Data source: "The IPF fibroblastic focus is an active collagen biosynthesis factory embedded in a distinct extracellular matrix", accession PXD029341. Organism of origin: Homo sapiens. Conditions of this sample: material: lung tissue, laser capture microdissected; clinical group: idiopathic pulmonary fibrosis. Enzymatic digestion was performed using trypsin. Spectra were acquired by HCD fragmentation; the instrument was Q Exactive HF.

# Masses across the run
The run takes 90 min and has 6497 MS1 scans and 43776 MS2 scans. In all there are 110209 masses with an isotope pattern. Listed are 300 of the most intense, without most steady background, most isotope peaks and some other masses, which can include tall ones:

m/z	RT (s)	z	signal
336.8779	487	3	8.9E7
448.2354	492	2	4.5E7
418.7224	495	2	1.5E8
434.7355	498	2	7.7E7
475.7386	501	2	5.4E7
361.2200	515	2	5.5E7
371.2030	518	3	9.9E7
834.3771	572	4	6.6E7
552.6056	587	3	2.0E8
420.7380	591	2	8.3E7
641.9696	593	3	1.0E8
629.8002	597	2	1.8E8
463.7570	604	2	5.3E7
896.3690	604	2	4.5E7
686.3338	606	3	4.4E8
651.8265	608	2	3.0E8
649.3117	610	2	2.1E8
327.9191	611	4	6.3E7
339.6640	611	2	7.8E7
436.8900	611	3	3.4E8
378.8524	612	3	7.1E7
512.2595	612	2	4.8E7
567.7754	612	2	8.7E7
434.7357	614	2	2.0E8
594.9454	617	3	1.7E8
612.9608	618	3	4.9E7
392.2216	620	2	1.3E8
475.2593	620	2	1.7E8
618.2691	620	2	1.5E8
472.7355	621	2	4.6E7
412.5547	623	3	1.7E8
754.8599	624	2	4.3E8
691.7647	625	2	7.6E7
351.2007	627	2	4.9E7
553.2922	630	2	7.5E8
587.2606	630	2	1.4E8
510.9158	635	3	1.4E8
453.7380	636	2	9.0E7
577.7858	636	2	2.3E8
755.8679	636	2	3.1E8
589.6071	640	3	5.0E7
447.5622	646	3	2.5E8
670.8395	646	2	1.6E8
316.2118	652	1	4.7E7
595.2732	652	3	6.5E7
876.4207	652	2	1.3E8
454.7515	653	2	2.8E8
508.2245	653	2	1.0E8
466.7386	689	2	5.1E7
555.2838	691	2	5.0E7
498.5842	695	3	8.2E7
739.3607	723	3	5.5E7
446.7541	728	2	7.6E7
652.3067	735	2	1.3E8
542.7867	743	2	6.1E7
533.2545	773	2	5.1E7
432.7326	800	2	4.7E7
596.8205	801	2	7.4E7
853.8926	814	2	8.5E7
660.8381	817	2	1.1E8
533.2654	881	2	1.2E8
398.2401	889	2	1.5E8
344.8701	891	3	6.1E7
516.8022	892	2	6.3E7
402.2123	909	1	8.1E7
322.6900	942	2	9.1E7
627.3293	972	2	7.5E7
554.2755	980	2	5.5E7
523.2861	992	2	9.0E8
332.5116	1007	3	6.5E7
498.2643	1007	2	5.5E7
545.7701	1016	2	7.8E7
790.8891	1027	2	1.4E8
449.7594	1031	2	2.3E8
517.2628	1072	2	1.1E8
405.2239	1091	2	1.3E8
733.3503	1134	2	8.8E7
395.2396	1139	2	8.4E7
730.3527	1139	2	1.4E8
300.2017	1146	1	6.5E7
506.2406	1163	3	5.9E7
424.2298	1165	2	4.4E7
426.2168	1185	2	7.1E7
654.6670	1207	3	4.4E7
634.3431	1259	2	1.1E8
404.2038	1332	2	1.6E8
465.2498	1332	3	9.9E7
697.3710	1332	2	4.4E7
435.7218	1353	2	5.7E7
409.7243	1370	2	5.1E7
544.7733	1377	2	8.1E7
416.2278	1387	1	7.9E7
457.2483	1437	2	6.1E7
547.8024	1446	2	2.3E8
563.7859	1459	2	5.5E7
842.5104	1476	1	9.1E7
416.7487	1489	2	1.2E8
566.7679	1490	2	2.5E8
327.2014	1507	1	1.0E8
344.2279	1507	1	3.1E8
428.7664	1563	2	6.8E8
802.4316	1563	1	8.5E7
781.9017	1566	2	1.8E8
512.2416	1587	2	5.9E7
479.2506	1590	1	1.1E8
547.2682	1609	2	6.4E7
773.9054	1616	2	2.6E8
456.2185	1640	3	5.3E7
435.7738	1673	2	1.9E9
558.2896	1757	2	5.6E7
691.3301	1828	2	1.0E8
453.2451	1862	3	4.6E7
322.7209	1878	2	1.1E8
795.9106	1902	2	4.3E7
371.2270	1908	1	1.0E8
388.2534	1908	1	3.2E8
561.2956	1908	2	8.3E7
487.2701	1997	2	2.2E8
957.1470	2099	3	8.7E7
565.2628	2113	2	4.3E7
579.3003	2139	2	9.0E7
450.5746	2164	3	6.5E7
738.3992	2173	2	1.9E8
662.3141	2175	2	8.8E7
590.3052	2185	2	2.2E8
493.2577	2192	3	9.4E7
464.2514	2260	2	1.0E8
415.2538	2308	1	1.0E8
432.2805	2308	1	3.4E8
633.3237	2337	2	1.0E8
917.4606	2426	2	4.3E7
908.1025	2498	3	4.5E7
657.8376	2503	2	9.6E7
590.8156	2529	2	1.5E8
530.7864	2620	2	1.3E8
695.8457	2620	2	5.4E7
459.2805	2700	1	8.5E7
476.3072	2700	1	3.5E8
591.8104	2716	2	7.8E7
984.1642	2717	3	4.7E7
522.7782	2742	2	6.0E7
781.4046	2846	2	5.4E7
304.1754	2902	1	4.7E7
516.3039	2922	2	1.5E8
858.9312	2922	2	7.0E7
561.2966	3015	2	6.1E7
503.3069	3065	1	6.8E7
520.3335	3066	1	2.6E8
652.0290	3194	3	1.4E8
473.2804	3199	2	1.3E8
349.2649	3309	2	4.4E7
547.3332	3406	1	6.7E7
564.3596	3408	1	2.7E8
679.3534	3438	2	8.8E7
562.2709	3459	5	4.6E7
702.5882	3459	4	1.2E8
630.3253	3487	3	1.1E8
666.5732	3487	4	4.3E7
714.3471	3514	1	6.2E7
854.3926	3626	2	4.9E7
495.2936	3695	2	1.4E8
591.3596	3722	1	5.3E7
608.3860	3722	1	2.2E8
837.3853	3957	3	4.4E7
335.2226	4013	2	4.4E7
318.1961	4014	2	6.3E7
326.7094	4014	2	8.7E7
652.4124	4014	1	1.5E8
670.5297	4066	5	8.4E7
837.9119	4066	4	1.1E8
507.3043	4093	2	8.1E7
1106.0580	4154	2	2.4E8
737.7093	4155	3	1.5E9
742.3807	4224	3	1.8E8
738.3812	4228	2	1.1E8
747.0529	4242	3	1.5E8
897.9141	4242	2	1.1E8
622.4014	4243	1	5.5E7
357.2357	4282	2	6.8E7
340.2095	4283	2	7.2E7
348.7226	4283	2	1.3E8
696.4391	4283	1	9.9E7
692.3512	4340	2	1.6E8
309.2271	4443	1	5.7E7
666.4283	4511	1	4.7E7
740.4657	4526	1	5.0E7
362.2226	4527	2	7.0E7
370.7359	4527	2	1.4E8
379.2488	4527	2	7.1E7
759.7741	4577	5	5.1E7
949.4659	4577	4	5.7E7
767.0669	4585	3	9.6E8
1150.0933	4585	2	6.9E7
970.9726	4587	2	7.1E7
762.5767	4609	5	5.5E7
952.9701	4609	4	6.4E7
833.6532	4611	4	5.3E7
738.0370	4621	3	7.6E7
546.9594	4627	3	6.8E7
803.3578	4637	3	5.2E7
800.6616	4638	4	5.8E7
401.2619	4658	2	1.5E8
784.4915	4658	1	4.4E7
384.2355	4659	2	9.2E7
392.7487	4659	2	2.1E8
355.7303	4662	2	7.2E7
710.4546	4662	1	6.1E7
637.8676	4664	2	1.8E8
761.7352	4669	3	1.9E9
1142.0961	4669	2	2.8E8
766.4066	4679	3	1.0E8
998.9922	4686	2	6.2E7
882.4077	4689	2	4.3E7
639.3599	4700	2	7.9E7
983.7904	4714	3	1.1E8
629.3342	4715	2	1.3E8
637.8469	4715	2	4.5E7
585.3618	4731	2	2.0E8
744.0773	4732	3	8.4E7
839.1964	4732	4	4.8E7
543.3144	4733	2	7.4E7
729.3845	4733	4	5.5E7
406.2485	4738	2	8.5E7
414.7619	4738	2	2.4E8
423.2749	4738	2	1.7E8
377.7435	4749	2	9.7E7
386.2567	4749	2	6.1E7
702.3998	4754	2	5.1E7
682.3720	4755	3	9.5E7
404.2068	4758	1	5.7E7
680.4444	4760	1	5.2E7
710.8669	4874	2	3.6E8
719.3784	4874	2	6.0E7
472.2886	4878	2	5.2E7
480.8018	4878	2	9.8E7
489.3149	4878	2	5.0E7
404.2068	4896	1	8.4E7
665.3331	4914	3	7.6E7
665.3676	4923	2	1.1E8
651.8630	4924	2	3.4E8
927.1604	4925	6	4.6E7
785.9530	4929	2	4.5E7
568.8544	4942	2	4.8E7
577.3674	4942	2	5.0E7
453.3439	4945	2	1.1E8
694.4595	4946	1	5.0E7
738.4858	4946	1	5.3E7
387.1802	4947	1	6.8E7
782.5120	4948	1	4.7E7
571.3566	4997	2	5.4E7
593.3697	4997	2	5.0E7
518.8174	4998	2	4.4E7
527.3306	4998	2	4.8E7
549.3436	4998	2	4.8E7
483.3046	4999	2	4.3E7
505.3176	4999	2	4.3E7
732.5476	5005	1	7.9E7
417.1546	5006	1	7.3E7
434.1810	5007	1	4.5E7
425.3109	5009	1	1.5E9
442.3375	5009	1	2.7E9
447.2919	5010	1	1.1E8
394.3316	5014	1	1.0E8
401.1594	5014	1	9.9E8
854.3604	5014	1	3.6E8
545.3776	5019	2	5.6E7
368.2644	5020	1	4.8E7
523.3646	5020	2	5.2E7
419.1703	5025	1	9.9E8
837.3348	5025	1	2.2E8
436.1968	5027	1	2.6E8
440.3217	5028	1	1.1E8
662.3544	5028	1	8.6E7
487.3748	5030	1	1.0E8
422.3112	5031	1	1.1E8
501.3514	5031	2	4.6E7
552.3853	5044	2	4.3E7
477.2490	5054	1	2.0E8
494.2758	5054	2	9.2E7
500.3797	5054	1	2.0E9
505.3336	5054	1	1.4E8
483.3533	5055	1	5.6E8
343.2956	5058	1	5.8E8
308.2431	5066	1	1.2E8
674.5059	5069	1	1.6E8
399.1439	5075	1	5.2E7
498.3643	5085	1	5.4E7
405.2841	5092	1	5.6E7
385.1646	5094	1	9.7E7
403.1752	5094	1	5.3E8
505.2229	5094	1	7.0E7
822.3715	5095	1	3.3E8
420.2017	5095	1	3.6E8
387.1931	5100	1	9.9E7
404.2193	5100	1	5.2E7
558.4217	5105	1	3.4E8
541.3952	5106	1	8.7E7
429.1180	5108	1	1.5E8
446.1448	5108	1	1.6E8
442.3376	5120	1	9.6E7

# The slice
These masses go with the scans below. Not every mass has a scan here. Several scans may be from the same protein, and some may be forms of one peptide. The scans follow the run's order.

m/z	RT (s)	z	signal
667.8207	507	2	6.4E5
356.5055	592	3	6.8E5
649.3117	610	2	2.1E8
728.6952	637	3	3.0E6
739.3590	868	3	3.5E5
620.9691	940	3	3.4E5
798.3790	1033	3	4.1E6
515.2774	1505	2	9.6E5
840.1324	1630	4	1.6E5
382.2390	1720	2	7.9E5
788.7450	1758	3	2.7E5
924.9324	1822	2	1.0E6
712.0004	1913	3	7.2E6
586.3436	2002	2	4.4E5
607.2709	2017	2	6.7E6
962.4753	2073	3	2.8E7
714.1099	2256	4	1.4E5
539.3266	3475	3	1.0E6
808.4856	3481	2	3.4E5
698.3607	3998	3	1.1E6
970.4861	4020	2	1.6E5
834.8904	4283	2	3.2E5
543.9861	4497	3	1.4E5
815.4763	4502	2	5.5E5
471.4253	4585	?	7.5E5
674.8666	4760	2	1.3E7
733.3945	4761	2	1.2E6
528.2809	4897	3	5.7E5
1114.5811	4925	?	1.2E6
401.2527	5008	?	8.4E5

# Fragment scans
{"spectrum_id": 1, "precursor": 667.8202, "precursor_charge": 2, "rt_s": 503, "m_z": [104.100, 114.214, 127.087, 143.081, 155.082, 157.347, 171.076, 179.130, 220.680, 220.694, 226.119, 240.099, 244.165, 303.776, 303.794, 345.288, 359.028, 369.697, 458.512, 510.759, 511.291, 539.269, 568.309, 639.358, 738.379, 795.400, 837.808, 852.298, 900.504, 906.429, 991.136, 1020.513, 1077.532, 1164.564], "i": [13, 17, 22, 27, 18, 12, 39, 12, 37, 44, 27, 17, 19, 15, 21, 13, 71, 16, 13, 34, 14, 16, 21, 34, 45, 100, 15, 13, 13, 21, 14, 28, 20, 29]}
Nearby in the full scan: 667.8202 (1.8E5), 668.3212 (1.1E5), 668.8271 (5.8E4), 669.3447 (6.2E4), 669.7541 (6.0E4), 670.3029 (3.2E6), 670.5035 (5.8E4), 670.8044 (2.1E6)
Marked peaks:
- y2 +PK, 244.165
- y5 +PP(ox)G, 511.291
- y6 +G, 568.309
- y8 +P(ox)G, 738.379
- y8 2+, 369.697
- y9 +G, 795.400
- y11 +PQ, 1020.513
- y11 2+, 510.759
- y12 +G, 1077.532
- y12 2+, 539.269
- y13 +S, 1164.564
- b2 +GP(ox), 171.076
- y10-NH3, 906.429
- b3-H2O, 240.099
- a2, 143.081
- internal GP-CO, 127.087
- internal GP, 155.082
- internal PQ, 226.119
Match: GP(ox)SGPQGP(ox)GGPP(ox)GPK, likely, 70%

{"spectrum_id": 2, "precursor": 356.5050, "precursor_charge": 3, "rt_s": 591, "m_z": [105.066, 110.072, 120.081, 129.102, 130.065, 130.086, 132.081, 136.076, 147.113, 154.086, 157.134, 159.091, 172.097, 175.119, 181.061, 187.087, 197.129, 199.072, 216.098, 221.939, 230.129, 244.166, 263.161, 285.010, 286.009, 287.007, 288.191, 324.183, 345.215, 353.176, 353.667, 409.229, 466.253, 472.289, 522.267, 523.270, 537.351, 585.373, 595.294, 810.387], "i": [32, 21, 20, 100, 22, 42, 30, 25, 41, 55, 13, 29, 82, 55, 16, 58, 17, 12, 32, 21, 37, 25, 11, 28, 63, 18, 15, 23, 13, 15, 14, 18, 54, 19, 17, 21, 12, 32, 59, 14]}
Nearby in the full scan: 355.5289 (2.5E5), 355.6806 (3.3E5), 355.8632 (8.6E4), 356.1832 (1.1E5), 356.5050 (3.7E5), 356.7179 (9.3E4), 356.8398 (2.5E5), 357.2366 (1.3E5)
Marked peaks:
- y1 +R, 175.119
- y3 +PH, 409.229
- y4 +G, 466.253
- y5 +E, 595.294
- y7 +SQ, 810.387
- y6-H2O 2+, 353.176
- y6-NH3 2+, 353.667
- a2, 230.129
- immonium H, 110.072
- immonium W, 159.091
Match: AWSQEGPHR, near certain, 99%

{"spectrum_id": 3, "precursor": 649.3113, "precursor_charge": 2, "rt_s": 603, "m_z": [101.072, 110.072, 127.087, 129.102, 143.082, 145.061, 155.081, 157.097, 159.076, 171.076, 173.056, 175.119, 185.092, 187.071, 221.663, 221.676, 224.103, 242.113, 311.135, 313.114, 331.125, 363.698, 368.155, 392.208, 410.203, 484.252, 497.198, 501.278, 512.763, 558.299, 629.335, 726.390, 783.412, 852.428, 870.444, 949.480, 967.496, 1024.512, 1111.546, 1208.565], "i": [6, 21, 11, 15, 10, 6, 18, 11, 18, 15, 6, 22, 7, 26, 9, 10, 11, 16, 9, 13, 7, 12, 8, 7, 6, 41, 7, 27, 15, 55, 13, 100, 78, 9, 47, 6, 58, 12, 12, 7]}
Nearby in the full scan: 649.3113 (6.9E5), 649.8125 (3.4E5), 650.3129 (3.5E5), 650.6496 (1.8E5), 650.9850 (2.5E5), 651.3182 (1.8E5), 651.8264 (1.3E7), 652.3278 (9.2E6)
Marked peaks:
- y1 +R, 175.119
- y5, 501.278
- y6 +G, 558.299
- y7 +A, 629.335
- y8 +P, 726.390
- y8 2+, 363.698
- y9 +G, 783.412
- y9 2+, 392.208
- y10 +S, 870.444
- y11 +P, 967.496
- y11 2+, 484.252
- y12 +G, 1024.512
- y12 2+, 512.763
- y13 +S, 1111.546
- b2 +GE, 187.071
- b4 +SG, 331.125
- y10-H2O, 852.428
- y11-H2O, 949.480
- b4-H2O, 313.114
- b6-H2O, 497.198
- a2, 159.076
- internal GP-CO, 127.087
- internal SG, 145.061
- internal GP, 155.081
- internal PS-CO, 157.097
- internal PS, 185.092
- internal SGP-H2O, 224.103
- internal SGP, 242.113
- internal PSGPA, 410.203
Match: GESGPSGPAGPTGAR, near certain, 99%

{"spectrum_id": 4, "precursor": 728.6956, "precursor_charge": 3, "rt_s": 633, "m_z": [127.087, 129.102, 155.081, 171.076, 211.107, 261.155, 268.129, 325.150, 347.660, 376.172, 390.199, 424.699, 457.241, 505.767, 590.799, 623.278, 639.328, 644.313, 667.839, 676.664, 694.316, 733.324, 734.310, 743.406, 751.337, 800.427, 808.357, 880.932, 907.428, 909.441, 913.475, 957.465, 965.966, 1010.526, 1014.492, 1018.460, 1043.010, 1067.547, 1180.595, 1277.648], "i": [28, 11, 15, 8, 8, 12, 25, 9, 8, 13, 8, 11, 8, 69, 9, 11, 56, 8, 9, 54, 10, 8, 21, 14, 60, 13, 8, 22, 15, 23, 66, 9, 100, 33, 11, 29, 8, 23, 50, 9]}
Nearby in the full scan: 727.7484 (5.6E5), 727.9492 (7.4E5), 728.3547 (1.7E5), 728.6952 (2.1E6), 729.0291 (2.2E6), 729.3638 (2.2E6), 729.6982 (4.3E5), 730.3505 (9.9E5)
Marked peaks:
- y3 +GGK, 261.155
- y4 +E, 390.199
- y8, 743.406
- y9 +G, 800.427
- y10 +P(ox), 913.475
- y10 2+, 457.241
- y11 +P, 1010.526
- y11 2+, 505.767
- y12 +G, 1067.547
- y13 +P(ox), 1180.595
- y13 2+, 590.799
- y14 +P, 1277.648
- y14 2+, 639.328
- y15 2+ +G, 667.839
- y20 2+, 880.932
- y21 2+ +G, 909.441
- y22 2+ +P(ox), 965.966
- y22 3+, 644.313
- y23 2+ +P, 1014.492
- y23 3+, 676.664
- y24 2+ +G, 1043.010
- b11, 907.428
- a2, 129.102
- internal GP-CO, 127.087
- internal GP, 155.081
- internal P(ox)G, 171.076
- internal PP(ox), 211.107
- internal GPP(ox), 268.129
- internal GPP(ox)G, 325.150
Match: VGPP(ox)GPSGNAGPP(ox)GPP(ox)GPAGKEGGK, likely, 75%

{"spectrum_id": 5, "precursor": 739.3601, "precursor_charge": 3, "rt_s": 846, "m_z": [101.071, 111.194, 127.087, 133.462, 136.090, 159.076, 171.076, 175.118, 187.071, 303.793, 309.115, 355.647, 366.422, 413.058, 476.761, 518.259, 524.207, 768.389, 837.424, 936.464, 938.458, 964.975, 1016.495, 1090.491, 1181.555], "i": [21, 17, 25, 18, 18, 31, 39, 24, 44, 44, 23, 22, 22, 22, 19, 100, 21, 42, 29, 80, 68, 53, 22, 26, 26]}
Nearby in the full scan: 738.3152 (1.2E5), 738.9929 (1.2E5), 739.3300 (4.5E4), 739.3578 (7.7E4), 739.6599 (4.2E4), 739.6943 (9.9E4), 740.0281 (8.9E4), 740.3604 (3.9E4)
Marked peaks:
- y8, 768.389
- y10 +P(ox)G, 938.458
- y11 2+ +P, 518.259
- y20 2+, 936.464
- y21 2+ +G, 964.975
- b2 +GE, 187.071
- b13, 1181.555
- a2, 159.076
- internal P(ox)G, 171.076
Match: GETGPAGRP(ox)GEVGPP(ox)GPP(ox)GPAGEK, long shot, 30%

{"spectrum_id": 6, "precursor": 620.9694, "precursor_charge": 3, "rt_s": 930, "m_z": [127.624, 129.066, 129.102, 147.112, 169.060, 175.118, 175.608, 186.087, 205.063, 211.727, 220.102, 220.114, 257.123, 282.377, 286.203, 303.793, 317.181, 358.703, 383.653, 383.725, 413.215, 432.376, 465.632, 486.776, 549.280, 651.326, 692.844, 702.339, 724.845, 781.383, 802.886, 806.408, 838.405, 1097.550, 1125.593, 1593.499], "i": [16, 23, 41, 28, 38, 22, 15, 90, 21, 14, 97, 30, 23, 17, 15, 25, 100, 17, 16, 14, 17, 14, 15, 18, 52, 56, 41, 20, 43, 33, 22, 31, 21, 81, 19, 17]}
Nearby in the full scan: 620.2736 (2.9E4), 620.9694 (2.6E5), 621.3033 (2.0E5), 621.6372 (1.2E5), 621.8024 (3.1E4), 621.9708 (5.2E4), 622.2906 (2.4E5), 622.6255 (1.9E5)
Marked peaks:
- y1 +K, 147.112
- y3 +P(ox)G, 317.181
- y8, 702.339
- y12, 1097.550
- y12 2+, 549.280
- y14 2+ +GF, 651.326
- y15 2+ +M(ox), 724.845
- y17 2+ +GV, 802.886
- y18 2+ +A, 838.405
- b2 +GQ, 186.087
- b3 +A, 257.123
- b5 +GV, 413.215
- y1-H2O, 129.102
- y15-CH4SO 2+, 692.844
- y18-CH4SO 2+, 806.408
- b2-NH3, 169.060
- internal AG, 129.066
- internal M(ox)G, 205.063
Match: GQAGVM(ox)GFP(ox)GPKGAAGEP(ox)GK, long shot, 35%

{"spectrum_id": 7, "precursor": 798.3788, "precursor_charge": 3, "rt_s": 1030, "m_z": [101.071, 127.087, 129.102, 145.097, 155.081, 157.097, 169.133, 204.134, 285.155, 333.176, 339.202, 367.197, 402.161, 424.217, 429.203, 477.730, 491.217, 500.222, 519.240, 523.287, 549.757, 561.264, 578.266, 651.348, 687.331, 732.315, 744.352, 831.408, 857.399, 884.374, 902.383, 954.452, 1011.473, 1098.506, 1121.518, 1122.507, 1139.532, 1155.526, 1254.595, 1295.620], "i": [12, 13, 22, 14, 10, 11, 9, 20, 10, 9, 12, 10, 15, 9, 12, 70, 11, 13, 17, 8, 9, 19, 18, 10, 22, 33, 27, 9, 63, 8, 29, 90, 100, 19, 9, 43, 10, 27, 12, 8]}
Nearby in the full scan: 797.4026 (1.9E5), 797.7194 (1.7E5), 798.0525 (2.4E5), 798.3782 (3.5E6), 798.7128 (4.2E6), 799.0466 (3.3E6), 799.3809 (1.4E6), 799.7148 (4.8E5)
Marked peaks: nothing assigned
Match: unidentified

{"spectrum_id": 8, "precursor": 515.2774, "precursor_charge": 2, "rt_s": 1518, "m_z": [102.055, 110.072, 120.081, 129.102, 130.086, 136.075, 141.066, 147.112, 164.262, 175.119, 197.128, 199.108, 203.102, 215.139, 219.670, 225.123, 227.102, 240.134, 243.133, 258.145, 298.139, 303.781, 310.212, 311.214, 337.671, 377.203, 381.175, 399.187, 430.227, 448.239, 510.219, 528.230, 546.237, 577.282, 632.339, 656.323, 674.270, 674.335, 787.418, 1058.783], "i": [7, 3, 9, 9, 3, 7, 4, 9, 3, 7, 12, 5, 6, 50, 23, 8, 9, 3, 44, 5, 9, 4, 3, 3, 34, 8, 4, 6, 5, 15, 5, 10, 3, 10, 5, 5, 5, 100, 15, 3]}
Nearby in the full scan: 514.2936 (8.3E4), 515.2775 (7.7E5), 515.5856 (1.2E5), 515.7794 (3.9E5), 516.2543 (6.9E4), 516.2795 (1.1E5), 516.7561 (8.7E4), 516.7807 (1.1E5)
Marked peaks:
- y1 +K, 147.112
- y3 +TE, 377.203
- y4 +A, 448.239
- y5 +E, 577.282
- y6 +P, 674.335
- y6 2+, 337.671
- y7 +I, 787.418
- b2 +EL, 243.133
- y1-H2O, 129.102
- y1-NH3, 130.086
- y2-H2O, 258.145
- y4-H2O, 430.227
- y6-H2O, 656.323
- b2-H2O, 225.123
- a1, 102.055
- a2, 215.139
- internal PE-CO, 199.108
- internal PE, 227.102
- internal PEA, 298.139
- internal PEAT, 399.187
- internal PEATE, 528.230
Match: ELIPEATEK, near certain, 99%

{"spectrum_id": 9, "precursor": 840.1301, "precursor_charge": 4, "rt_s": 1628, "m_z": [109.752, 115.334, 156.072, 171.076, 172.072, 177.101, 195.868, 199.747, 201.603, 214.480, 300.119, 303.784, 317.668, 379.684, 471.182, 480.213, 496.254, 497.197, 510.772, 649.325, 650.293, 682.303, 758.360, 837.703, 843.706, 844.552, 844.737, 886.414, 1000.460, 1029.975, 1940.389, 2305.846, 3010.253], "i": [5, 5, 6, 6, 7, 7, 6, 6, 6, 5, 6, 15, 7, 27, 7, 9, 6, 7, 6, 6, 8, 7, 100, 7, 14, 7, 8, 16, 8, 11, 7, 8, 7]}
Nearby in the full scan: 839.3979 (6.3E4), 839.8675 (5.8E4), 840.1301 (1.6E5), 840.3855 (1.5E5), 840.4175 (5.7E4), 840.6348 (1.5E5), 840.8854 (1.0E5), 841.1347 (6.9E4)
Marked peaks:
- y7, 758.360
- y7 2+, 379.684
- y9 +GA, 886.414
- y10 +N, 1000.460
- y13 2+ +P(ox)GE, 650.293
- b23 2+, 1029.975
- b28 3+, 843.706
- a2, 177.101
- internal GP(ox), 171.076
- internal NG, 172.072
- internal GEP(ox), 300.119
- internal P(ox)GENG, 471.182
Match: GFSGLDGAKGDAGP(ox)AGP(ox)KGEP(ox)GSP(ox)GENGAP(ox)GQMGPR, long shot, 30% or GFSGLDGAKGDAGP(ox)AGP(ox)KGEP(ox)GSP(ox)GENGAPGQM(ox)GPR, long shot, 5%
The fragments leave the site open.

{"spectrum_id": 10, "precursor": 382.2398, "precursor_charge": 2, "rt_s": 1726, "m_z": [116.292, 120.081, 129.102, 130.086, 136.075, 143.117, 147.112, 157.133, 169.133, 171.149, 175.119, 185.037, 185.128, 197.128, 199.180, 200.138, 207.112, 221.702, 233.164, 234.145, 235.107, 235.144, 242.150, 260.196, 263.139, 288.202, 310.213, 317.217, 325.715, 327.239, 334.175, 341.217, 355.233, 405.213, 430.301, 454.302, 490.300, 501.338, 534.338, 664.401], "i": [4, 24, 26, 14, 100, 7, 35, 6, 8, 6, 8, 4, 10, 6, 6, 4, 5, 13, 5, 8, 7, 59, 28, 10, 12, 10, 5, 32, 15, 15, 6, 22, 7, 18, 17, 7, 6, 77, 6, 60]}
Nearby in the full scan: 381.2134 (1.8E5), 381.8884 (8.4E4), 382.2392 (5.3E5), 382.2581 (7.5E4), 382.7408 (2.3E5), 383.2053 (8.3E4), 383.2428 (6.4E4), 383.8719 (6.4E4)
Marked peaks:
- y1 +K, 147.112
- y2 +I, 260.196
- y3 +G, 317.217
- y4 +I, 430.301
- y5 +A, 501.338
- y6 +Y, 664.401
- b2 +VY, 263.139
- b3 +A, 334.175
- y1-H2O, 129.102
- y1-NH3, 130.086
- a2, 235.144
- internal AI-CO, 157.133
- internal AI, 185.128
- internal YA-CO, 207.112
- internal YA, 235.107
- internal AIG, 242.150
- internal AIGI, 355.233
- internal YAIG, 405.213
- immonium Y, 136.075
Match: VYAIGIK, near certain, 99%

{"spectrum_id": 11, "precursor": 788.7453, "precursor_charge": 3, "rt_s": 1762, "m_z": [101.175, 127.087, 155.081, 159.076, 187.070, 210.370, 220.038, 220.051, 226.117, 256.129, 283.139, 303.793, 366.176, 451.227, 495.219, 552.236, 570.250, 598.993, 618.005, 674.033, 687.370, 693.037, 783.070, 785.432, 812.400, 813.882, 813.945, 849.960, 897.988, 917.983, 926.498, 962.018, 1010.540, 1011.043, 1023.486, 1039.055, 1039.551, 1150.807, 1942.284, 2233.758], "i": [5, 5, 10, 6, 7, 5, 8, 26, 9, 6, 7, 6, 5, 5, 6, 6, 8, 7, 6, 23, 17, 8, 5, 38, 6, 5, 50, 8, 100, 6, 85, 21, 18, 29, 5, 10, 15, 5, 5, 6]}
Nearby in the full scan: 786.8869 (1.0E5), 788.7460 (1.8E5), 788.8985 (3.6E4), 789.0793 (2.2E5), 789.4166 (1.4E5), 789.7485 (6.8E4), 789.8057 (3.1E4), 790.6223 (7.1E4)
Marked peaks:
- y15 2+, 687.370
- y17 2+ +PV, 785.432
- y18 2+ +G, 813.945
- y20 2+ +PA, 897.988
- y21 2+ +G, 926.498
- y22 2+ +A, 962.018
- y23 2+ +P, 1010.540
- y24 2+ +G, 1039.055
- y24 3+, 693.037
- b2 +GE, 187.070
- b7, 570.250
- y21-NH3 2+, 917.983
- b6-H2O, 495.219
- b7-H2O, 552.236
- a2, 159.076
- p-NH3 3+, 783.070
- internal GP-CO, 127.087
- internal GP, 155.081
- internal PQ, 226.117
- internal TGP, 256.129
- internal GPQ, 283.139
- internal PAGPQ, 451.227
- y23 2+ isotope, 1011.043
- y24 2+ isotope, 1039.551
Match: GETGPAGPAGPVGPVGARGPAGPQGPR, very likely, 90%

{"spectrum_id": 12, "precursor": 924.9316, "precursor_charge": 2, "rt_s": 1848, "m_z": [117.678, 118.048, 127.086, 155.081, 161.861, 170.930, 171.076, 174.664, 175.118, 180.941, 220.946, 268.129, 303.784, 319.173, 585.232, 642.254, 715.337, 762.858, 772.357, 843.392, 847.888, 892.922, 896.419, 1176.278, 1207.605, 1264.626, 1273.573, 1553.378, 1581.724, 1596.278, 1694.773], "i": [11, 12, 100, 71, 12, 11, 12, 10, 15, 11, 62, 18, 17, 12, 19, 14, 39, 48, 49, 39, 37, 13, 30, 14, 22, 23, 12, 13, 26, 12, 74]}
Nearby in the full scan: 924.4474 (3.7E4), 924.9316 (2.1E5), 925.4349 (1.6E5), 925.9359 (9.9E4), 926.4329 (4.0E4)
Marked peaks:
- y1 +R, 175.118
- y3 +SG, 319.173
- y7, 715.337
- y8 +G, 772.357
- y9 +A, 843.392
- y13, 1207.605
- y14 +G, 1264.626
- y16 2+ +P(ox)M(ox), 762.858
- y17 +G, 1581.724
- y18 +P(ox), 1694.773
- y18 2+, 847.888
- y19 2+ +P, 896.419
- b2 +GP, 155.081
- b3 +P(ox), 268.129
- b6 +GP(ox)M(ox), 585.232
- b7 +G, 642.254
- a2, 127.086
- internal P(ox)G, 171.076
Match: GPP(ox)GP(ox)M(ox)GPPGLAGPP(ox)GESGR, likely, 70%

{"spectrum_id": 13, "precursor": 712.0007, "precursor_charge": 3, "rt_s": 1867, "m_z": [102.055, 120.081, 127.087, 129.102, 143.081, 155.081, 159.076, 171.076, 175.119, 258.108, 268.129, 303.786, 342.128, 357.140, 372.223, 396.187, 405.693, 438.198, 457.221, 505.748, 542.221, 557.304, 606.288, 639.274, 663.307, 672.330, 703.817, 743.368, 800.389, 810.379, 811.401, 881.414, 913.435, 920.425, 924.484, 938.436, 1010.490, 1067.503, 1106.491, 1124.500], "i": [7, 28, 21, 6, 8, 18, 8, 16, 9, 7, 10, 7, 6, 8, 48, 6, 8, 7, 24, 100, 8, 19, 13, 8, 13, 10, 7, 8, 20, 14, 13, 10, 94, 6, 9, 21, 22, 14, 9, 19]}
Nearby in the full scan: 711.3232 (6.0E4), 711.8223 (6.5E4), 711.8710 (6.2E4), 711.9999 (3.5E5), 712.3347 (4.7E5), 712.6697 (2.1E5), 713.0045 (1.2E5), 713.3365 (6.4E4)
Marked peaks:
- y4, 372.223
- y6 +GQ, 557.304
- y7 +D, 672.330
- y8 +A, 743.368
- y9 +G, 800.389
- y10 +P(ox), 913.435
- y10 2+, 457.221
- y11 +P, 1010.490
- y11 2+, 505.748
- y12 +G, 1067.503
- b4, 357.140
- b13, 1124.500
- y1-H2O, 129.102
- y15-NH3 2+, 663.307
- b13-H2O, 1106.491
- a2, 159.076
- internal GP-CO, 127.087
- internal P(ox)G-CO, 143.081
- internal GP, 155.081
- internal P(ox)G, 171.076
- internal P(ox)GP, 268.129
- internal P(ox)GPAG, 396.187
- internal P(ox)GPP(ox)G, 438.198
- internal P(ox)GADGQ, 542.221
- immonium E, 102.055
- immonium F, 120.081
Match: GEP(ox)GPP(ox)GPAGFAGPP(ox)GADGQPGAK, long shot, 30%

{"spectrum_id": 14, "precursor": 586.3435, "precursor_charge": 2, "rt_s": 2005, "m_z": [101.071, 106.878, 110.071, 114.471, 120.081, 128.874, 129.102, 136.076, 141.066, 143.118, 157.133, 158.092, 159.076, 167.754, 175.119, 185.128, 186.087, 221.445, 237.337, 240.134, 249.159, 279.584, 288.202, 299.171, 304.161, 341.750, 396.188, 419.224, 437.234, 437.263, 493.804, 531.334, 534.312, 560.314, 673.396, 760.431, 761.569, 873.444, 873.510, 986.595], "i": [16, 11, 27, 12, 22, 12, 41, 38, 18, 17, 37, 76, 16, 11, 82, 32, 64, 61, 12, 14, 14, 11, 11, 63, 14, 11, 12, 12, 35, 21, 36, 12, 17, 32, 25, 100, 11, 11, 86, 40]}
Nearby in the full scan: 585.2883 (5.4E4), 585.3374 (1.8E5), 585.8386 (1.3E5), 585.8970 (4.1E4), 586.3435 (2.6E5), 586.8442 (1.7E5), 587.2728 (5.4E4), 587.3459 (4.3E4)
Marked peaks: nothing assigned
Match: no confident match

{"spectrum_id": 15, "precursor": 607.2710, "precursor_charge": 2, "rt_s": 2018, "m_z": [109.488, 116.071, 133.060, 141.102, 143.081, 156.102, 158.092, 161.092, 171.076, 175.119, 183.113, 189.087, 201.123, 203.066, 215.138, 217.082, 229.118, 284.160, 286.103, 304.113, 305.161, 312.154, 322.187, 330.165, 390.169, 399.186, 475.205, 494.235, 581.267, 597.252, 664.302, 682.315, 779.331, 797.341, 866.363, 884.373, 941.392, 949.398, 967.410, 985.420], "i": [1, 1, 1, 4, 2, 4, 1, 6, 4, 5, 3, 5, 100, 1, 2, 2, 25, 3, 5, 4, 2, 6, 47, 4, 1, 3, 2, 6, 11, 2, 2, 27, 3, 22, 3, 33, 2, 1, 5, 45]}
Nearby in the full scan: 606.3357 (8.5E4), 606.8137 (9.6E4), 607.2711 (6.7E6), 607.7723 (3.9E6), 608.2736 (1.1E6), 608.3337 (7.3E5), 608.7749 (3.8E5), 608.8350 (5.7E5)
Marked peaks:
- y1 +R, 175.119
- y2 +F, 322.187
- y4 +GD, 494.235
- y5 +S, 581.267
- y6 +T, 682.315
- y7 +D, 797.341
- y8 +S, 884.373
- y9 +T, 985.420
- b2 +DI, 229.118
- b3 +T, 330.165
- y1-NH3, 158.092
- y2-NH3, 305.161
- y6-H2O, 664.302
- y7-H2O, 779.331
- y7-H2O 2+, 390.169
- y8-H2O, 866.363
- y9-H2O, 967.410
- b3-H2O, 312.154
- b4-H2O, 399.186
- a2, 201.123
- internal TS-CO, 161.092
- internal TS-H2O, 171.076
- internal TS, 189.087
- internal SD, 203.066
- internal IT, 215.138
- internal DT, 217.082
- internal TSD-H2O, 286.103
- internal TSD, 304.113
Match: DITSDTSGDFR, near certain, 99%

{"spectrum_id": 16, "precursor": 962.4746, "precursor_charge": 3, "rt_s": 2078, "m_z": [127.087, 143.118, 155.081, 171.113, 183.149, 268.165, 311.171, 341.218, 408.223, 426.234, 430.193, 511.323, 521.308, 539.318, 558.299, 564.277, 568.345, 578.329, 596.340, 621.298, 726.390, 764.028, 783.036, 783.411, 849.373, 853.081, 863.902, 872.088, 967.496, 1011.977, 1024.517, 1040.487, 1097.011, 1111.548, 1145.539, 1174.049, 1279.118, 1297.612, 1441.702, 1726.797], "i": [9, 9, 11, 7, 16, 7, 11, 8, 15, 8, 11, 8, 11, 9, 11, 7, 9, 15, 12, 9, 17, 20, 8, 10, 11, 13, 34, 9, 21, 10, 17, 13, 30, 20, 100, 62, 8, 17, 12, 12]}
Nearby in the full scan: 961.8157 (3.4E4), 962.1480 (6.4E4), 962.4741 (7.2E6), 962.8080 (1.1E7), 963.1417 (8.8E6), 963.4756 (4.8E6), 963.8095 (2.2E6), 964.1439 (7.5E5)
Marked peaks:
- y6, 558.299
- y8 +PA, 726.390
- y9 +G, 783.411
- y11 +PS, 967.496
- y12 +G, 1024.517
- y13 +S, 1111.548
- y15 +GE, 1297.612
- y23 2+, 1011.977
- y24 2+ +G, 1040.487
- y25 2+ +P(ox), 1097.011
- y26 2+ +P, 1145.539
- y27 2+ +G, 1174.049
- y29 2+ +PI, 1279.118
- y30 3+ +G, 872.088
- b2 +GL, 171.113
- b5 +TGP, 426.234
- b6 +I, 539.318
- b7 +G, 596.340
- b4-H2O, 311.171
- b5-H2O, 408.223
- b6-H2O, 521.308
- b7-H2O, 578.329
- a2, 143.118
- a6, 511.323
- a7, 568.345
- internal GP-CO, 127.087
- internal GP, 155.081
- internal GPI, 268.165
- internal DKGE, 430.193
Match: GLTGPIGPP(ox)GP(ox)AGAP(ox)GDKGESGPSGPAGPTGAR, long shot, 35%

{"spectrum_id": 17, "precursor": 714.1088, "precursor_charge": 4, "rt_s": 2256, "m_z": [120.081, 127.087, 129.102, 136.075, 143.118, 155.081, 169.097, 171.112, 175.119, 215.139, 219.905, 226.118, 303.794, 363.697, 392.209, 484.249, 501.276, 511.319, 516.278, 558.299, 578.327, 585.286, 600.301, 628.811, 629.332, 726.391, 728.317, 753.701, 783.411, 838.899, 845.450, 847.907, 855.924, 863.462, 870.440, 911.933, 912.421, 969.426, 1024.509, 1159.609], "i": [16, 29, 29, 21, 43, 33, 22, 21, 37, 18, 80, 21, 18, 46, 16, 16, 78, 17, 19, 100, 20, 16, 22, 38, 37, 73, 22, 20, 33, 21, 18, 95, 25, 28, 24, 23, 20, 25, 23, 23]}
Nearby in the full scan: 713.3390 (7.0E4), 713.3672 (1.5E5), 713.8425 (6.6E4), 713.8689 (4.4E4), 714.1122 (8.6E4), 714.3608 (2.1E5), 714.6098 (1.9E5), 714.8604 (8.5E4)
Marked peaks:
- y1 +R, 175.119
- y5, 501.276
- y6 +G, 558.299
- y7 +A, 629.332
- y8 +P, 726.391
- y8 2+, 363.697
- y9 +G, 783.411
- y9 2+, 392.209
- y10 +S, 870.440
- y11 2+ +P, 484.249
- y12 +G, 1024.509
- y19 2+, 847.907
- y21 2+ +GA, 911.933
- b2 +GL, 171.112
- b10, 863.462
- b14, 1159.609
- y19-H2O 2+, 838.899
- b7-H2O, 578.327
- b10-H2O, 845.450
- a2, 143.118
- internal GP-CO, 127.087
- internal GP, 155.081
- internal PA, 169.097
- internal LT, 215.139
- internal GPA, 226.118
Match: GLTGPIGPP(ox)GPAGAPGDKGESGPSGPAGPTGAR, long shot, 35%

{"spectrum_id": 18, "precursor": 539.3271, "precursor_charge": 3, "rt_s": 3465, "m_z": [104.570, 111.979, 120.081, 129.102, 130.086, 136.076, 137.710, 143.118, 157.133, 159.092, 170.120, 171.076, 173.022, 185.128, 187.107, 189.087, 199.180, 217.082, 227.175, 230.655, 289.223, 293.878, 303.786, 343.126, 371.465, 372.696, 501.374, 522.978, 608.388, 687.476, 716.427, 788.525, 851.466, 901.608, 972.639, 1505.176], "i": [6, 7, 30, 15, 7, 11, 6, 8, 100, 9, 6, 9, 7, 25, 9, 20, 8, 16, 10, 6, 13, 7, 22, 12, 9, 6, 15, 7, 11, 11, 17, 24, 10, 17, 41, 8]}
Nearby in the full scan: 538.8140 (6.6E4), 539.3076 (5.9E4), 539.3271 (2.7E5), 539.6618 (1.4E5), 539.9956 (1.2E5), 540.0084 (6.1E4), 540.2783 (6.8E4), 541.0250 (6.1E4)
Marked peaks:
- y2 +K(me)K, 289.223
- y4 +LV, 501.374
- y6 +SV, 687.476
- y7 +T, 788.525
- y8 +L, 901.608
- y9 +A, 972.639
- y12 2+ +SGV, 608.388
- y14 2+ +SE, 716.427
- b2 +AI, 185.128
- y1-H2O, 129.102
- y1-NH3, 130.086
- a2, 157.133
- internal TS-H2O, 171.076
- internal SV, 187.107
- internal TS, 189.087
- internal SE, 217.082
Match: AISESGVALTSVLVK(me)K, very likely, 90%

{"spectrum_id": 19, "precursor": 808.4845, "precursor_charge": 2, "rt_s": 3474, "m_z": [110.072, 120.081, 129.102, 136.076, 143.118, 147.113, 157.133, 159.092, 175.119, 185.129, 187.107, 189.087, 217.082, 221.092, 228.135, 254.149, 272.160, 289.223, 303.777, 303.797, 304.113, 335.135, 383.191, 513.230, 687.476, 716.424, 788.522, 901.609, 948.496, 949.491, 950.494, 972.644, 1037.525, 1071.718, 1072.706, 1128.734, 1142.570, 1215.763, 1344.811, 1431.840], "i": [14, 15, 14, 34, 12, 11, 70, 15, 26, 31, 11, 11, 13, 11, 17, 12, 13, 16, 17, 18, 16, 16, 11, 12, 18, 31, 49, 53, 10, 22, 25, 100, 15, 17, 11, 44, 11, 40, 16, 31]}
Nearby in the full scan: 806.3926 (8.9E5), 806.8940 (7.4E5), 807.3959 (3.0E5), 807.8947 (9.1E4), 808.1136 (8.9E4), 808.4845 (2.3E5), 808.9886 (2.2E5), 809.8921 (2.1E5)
Same neutral mass as scan 18, in a different charge state and at about the same time. Shared peaks include scan 18's b2, y2, y6, y7, y8, y9 and y14 2+.
Marked peaks:
- y1 +K, 147.113
- y2 +K(me), 289.223
- y6, 687.476
- y7 +T, 788.522
- y8 +L, 901.609
- y9 +A, 972.644
- y10 +V, 1071.718
- y11 +G, 1128.734
- y12 +S, 1215.763
- y13 +E, 1344.811
- y14 +S, 1431.840
- y14 2+, 716.424
- b2 +AI, 185.129
- b3 +S, 272.160
- y1-H2O, 129.102
- b3-H2O, 254.149
- b4-H2O, 383.191
- a2, 157.133
- internal SV, 187.107
- internal TS, 189.087
- internal SE, 217.082
- internal GVA, 228.135
- internal SES, 304.113
Match: AISESGVALTSVLVK(me)K, very likely, 90%

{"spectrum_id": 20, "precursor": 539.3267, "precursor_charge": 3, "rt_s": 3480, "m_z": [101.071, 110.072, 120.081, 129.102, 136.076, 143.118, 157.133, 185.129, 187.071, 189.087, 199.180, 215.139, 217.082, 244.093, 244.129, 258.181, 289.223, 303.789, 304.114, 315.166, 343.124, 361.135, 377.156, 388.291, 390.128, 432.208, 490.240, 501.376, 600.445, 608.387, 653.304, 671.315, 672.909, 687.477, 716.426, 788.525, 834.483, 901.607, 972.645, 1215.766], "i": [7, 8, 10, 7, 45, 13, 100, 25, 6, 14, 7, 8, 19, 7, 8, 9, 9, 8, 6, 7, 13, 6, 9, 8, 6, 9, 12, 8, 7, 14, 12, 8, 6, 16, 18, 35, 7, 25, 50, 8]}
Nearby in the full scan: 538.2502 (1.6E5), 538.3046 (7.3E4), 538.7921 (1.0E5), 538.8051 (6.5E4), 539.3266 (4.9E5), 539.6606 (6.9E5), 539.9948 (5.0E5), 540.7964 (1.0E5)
The same precursor as scan 18 and at about the same time. Shared peaks include scan 18's y2, y4, y6, y7, y8, y9, y12 2+ and y14 2+.
Marked peaks:
- y2 +K(me)K, 289.223
- y3 +V, 388.291
- y4 +L, 501.376
- y5 +V, 600.445
- y6 +S, 687.477
- y7 +T, 788.525
- y8 +L, 901.607
- y9 +A, 972.645
- y12 +SGV, 1215.766
- y12 2+, 608.387
- y13 2+ +E, 672.909
- y14 2+ +S, 716.426
- b2 +AI, 185.129
- y1-H2O, 129.102
- a2, 157.133
- internal TS, 189.087
- internal LT, 215.139
- internal SE, 217.082
- internal SGV, 244.129
- internal SES, 304.114
- internal SGVA, 315.166
- internal SESG, 361.135
Match: AISESGVALTSVLVK(me)K, likely, 70% or AISESGVALTSVLVKK(me), long shot, 20%
The fragments leave the site open.

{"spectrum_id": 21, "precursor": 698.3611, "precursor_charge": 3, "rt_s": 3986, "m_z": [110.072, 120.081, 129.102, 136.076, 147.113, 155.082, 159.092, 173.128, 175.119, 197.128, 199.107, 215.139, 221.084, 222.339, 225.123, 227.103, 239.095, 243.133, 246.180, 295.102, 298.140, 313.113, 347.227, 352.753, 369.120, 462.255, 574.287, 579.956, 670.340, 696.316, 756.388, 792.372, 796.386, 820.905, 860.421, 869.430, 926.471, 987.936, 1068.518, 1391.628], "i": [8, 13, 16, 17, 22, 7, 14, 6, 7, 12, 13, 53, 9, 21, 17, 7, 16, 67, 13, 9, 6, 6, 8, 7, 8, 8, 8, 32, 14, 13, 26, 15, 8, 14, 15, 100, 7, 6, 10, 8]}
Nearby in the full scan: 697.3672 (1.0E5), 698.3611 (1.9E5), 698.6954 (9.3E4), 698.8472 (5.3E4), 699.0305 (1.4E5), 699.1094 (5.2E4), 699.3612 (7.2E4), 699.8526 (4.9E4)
Against scan 8, this peptide measures about 1063.52 Da heavier. Recurring here: scan 8's b2 and y1. Moved by the same mass, divided by the ion's charge: that scan's y6 2+ to 869.430 (y16 2+ here).
Marked peaks:
- y1 +K, 147.113
- y2 +V, 246.180
- y3 +T, 347.227
- y4 +D, 462.255
- y8, 792.372
- y10 +YL, 1068.518
- y12 2+ +EK(me), 670.340
- y14 2+ +AT, 756.388
- y15 2+ +E, 820.905
- y16 2+ +P, 869.430
- y16 3+, 579.956
- b2 +EL, 243.133
- y1-H2O, 129.102
- y16-H2O 2+, 860.421
- b2-H2O, 225.123
- a2, 215.139
- internal PE-CO, 199.107
- internal PE, 227.103
- internal PEA, 298.140
- immonium Y, 136.076
Match: ELIPEATEK(me)YLGGTDDTVK, likely, 75% or ELIPEATE(me)KYLGGTDDTVK, long shot, 15%
The fragments leave the site open.

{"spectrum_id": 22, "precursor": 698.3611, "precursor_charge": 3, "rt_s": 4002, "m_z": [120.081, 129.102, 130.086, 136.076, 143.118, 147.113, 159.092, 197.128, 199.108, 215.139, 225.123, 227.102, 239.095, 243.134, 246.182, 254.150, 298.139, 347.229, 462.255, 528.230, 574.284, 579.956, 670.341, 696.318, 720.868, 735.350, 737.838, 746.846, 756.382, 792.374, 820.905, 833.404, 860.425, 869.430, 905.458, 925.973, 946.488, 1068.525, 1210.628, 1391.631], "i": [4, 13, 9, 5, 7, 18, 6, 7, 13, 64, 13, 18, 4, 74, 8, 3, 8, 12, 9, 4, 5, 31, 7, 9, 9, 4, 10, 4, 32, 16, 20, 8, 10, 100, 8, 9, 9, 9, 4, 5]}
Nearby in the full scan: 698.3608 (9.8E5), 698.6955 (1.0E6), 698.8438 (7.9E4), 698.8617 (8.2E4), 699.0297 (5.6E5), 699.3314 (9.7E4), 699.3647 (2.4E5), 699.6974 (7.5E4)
Compared with scan 8, the neutral mass is about 1063.52 Da heavier. Recurring here: scan 8's b2 and y1. Shifted by that mass, divided by the ion's charge: scan 8's y6 2+ to 869.430 (y16 2+ here).
Marked peaks:
- y1 +K, 147.113
- y2 +V, 246.182
- y3 +T, 347.229
- y4 +D, 462.255
- y7 +GTD, 735.350
- y8 +G, 792.374
- y9 +L, 905.458
- y10 +Y, 1068.525
- y11 +K(me), 1210.628
- y12 2+ +E, 670.341
- y13 2+ +T, 720.868
- y14 2+ +A, 756.382
- y15 2+ +E, 820.905
- y16 2+ +P, 869.430
- y16 3+, 579.956
- y17 2+ +I, 925.973
- b2 +EL, 243.134
- y1-H2O, 129.102
- y1-NH3, 130.086
- y16-H2O 2+, 860.425
- b2-H2O, 225.123
- a2, 215.139
- internal PE-CO, 199.108
- internal PE, 227.102
- internal PEA, 298.139
- internal PEATE, 528.230
- immonium Y, 136.076
Match: ELIPEATEK(me)YLGGTDDTVK, likely, 80% or ELIPEATE(me)KYLGGTDDTVK, long shot, 10%
The fragments leave the site open.

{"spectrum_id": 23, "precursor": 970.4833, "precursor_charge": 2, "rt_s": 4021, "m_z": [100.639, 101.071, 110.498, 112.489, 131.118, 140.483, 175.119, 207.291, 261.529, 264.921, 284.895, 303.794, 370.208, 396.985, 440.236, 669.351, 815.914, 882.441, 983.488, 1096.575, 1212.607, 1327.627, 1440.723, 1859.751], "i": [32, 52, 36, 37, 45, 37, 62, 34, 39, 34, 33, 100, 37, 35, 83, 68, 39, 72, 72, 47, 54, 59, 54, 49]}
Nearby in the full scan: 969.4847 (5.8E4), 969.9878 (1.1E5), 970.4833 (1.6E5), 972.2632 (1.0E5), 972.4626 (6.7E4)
Marked peaks: nothing assigned
Match: no peptide assigned

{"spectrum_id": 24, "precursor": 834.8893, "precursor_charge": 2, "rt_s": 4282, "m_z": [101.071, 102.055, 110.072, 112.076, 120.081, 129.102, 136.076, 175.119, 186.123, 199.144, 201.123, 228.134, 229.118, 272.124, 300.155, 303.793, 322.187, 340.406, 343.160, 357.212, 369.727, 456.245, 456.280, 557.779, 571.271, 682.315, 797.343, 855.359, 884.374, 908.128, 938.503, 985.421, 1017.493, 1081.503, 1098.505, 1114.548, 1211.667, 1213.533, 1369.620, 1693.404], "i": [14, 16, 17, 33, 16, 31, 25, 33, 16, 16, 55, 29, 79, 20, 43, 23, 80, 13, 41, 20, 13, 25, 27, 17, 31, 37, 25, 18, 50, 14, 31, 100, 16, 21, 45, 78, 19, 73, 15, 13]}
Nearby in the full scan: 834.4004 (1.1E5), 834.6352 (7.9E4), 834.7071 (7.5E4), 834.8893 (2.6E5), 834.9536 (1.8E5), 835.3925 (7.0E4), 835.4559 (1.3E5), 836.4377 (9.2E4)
Relative to scan 15, the neutral mass is about 455.24 Da heavier. The peaks in common include that scan's b2, y1, y2, y6, y7, y8 and y9.
Marked peaks:
- y1 +R, 175.119
- y2 +F, 322.187
- y6, 682.315
- y7 +D, 797.343
- y8 +S, 884.374
- y9 +T, 985.421
- y10 +I, 1098.505
- y11 +D, 1213.533
- y12 +K(fo), 1369.620
- b2 +DL, 229.118
- b3 +A, 300.155
- b4 +K(fo), 456.245
- b5 +D, 571.271
- a2, 201.123
- internal AK(fo), 228.134
- internal K(fo)D, 272.124
- internal AK(fo)D, 343.160
- immonium F, 120.081
Match: DLAK(fo)DITSDTSGDFR, very likely, 90%

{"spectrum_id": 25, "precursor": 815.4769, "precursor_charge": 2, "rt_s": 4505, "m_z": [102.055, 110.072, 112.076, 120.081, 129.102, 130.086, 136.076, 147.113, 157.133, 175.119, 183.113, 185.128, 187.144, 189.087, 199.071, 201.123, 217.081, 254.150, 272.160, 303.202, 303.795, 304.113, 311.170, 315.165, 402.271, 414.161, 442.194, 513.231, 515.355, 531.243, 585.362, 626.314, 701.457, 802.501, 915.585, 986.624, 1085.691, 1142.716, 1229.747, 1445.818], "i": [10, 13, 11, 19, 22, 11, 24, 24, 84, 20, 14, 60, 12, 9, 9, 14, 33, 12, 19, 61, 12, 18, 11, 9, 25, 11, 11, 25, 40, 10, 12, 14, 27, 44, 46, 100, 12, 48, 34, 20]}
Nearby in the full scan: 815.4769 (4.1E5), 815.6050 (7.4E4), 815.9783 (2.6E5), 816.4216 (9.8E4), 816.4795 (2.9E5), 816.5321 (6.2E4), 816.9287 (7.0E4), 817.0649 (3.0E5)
Against scan 18, this peptide measures about 13.98 Da heavier. Shared peaks include that scan's b2. Shifted by that mass: scan 18's y2 to 303.202, y4 to 515.355, y6 to 701.457, y7 to 802.501, y8 to 915.585.
Marked peaks:
- y1 +K, 147.113
- y2 +K(fo), 303.202
- y3 +V, 402.271
- y4 +L, 515.355
- y6 +SV, 701.457
- y7 +T, 802.501
- y8 +L, 915.585
- y9 +A, 986.624
- y10 +V, 1085.691
- y11 +G, 1142.716
- y12 +S, 1229.747
- y14 +SE, 1445.818
- b2 +AI, 185.128
- b3 +S, 272.160
- y1-H2O, 129.102
- y1-NH3, 130.086
- b3-H2O, 254.150
- b7-H2O, 626.314
- a2, 157.133
- internal IS-H2O, 183.113
- internal TS, 189.087
- internal SE-H2O, 199.071
- internal IS, 201.123
- internal SE, 217.081
- internal SES, 304.113
- internal SGVA, 315.165
- immonium E, 102.055
Match: AISESGVALTSVLVK(fo)K, very likely, 90%

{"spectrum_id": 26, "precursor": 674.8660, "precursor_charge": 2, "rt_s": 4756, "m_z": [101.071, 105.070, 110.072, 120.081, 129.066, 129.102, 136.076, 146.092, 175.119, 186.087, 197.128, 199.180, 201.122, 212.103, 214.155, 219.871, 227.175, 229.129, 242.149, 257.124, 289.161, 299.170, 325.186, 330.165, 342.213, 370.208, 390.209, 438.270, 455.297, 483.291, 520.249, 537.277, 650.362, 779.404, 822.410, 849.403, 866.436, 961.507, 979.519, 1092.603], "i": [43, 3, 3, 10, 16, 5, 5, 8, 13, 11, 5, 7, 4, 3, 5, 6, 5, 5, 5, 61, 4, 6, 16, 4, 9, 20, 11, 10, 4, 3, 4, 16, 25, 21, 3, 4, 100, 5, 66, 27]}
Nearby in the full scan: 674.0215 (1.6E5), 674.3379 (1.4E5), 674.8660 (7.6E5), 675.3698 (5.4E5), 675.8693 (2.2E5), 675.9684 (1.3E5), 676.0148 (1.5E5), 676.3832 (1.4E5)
Marked peaks:
- y1 +R, 175.119
- y2 +N, 289.161
- y3 +T, 390.209
- y4 +F, 537.277
- y5 +L, 650.362
- y6 +E, 779.404
- y7 +S, 866.436
- y8 +L, 979.519
- y9 +L, 1092.603
- b2 +AG, 129.066
- b3 +Q, 257.124
- b4 +L, 370.208
- b5 +L, 483.291
- y4-NH3, 520.249
- y7-NH3, 849.403
- y8-H2O, 961.507
- a2, 101.071
- a3, 229.129
- a4, 342.213
- a5, 455.297
- internal GQ, 186.087
- internal LL-CO, 199.180
- internal LS, 201.122
- internal QL-CO, 214.155
- internal LL, 227.175
- internal QL, 242.149
- internal GQL, 299.170
- internal LSE, 330.165
- immonium F, 120.081
Match: AGQLLSELFTNR, likely, 80% or AGQLISELFTNR, long shot, 15%
Leucine and isoleucine cannot be told apart here.

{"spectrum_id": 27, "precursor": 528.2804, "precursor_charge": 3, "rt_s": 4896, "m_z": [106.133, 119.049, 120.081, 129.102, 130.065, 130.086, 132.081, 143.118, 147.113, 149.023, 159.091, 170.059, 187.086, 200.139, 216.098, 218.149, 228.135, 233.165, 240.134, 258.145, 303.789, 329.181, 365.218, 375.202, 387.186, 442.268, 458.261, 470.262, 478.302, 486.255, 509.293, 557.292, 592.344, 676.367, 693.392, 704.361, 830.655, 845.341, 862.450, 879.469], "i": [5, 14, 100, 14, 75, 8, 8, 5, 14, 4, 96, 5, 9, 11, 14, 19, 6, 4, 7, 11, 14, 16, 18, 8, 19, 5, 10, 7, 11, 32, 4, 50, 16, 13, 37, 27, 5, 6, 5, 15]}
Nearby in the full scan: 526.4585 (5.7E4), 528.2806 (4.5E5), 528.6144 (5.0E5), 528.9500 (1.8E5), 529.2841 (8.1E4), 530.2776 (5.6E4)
Marked peaks: nothing assigned
Match: no reliable match

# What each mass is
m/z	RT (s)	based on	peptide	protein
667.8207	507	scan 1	GP(ox)SGPQGP(ox)GGPP(ox)GPK (uncertain)	COL1A1, if the peptide is right
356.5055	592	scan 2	AWSQEGPHR	LAMA5
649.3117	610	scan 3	GESGPSGPAGPTGAR	COL1A1
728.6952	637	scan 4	VGPP(ox)GPSGNAGPP(ox)GPP(ox)GPAGKEGGK (uncertain)	COL1A1, if the peptide is right
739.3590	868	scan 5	GETGPAGRP(ox)GEVGPP(ox)GPP(ox)GPAGEK (only a guess)	COL1A1, if the peptide is right
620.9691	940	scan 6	GQAGVM(ox)GFP(ox)GPKGAAGEP(ox)GK (only a guess)	COL1A1, if the peptide is right
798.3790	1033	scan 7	unknown	-
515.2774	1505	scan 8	ELIPEATEK	CES1
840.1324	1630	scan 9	GFSGLDGAKGDAGP(ox)AGP(ox)KGEP(ox)GSP(ox)GENGAP(ox)GQMGPR (only a guess)	COL1A1, if the peptide is right
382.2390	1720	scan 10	VYAIGIK	COL6A6
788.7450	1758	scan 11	GETGPAGPAGPVGPVGARGPAGPQGPR	COL1A1
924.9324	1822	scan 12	GPP(ox)GP(ox)M(ox)GPPGLAGPP(ox)GESGR (uncertain)	COL1A1, if the peptide is right
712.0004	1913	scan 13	GEP(ox)GPP(ox)GPAGFAGPP(ox)GADGQPGAK (only a guess)	COL1A1, if the peptide is right
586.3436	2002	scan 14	unknown	-
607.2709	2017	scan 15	DITSDTSGDFR	ANXA1
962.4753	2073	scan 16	GLTGPIGPP(ox)GP(ox)AGAP(ox)GDKGESGPSGPAGPTGAR (only a guess)	COL1A1, if the peptide is right
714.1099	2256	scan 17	GLTGPIGPP(ox)GPAGAPGDKGESGPSGPAGPTGAR (only a guess)	COL1A1, if the peptide is right
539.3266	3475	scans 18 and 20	AISESGVALTSVLVK(me)K	CES1 (or a close relative)
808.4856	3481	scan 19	AISESGVALTSVLVK(me)K	CES1 (or a close relative)
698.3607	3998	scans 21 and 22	ELIPEATEK(me)YLGGTDDTVK (site uncertain)	CES1
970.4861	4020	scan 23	unknown	-
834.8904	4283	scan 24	DLAK(fo)DITSDTSGDFR	ANXA1
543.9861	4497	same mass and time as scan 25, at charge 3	AISESGVALTSVLVK(fo)K	CES1 (or a close relative)
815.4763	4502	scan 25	AISESGVALTSVLVK(fo)K	CES1 (or a close relative)
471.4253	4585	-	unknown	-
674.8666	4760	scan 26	AGQLLSELFTNR (I or L uncertain)	CES1 (or a close relative)
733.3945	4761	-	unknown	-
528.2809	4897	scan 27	unknown	-
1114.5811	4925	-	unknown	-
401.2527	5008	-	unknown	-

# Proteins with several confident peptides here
- Scans 3 and 11: 2 peptides of Collagen alpha-1(I) chain (COL1A1, P02452). These scans cover residues 782-796 and 1067-1093 of its 1464 residues. Scans 1, 4, 5, 6, 9, 12, 13, 16 and 17 may belong here too.
- Scans 8, 18, 19, 20, 21, 22, 25 and 26: 4 peptides of Liver carboxylesterase 1 (CES1, P23141). These scans cover residues 93-104, 243-258 and 394-412 of its 567 residues. 2 of the peptides could also come from a close relative.
- Scans 15 and 24: 2 peptides of Annexin A1 (ANXA1, P04083). These scans cover residues 163-177 of its 346 residues.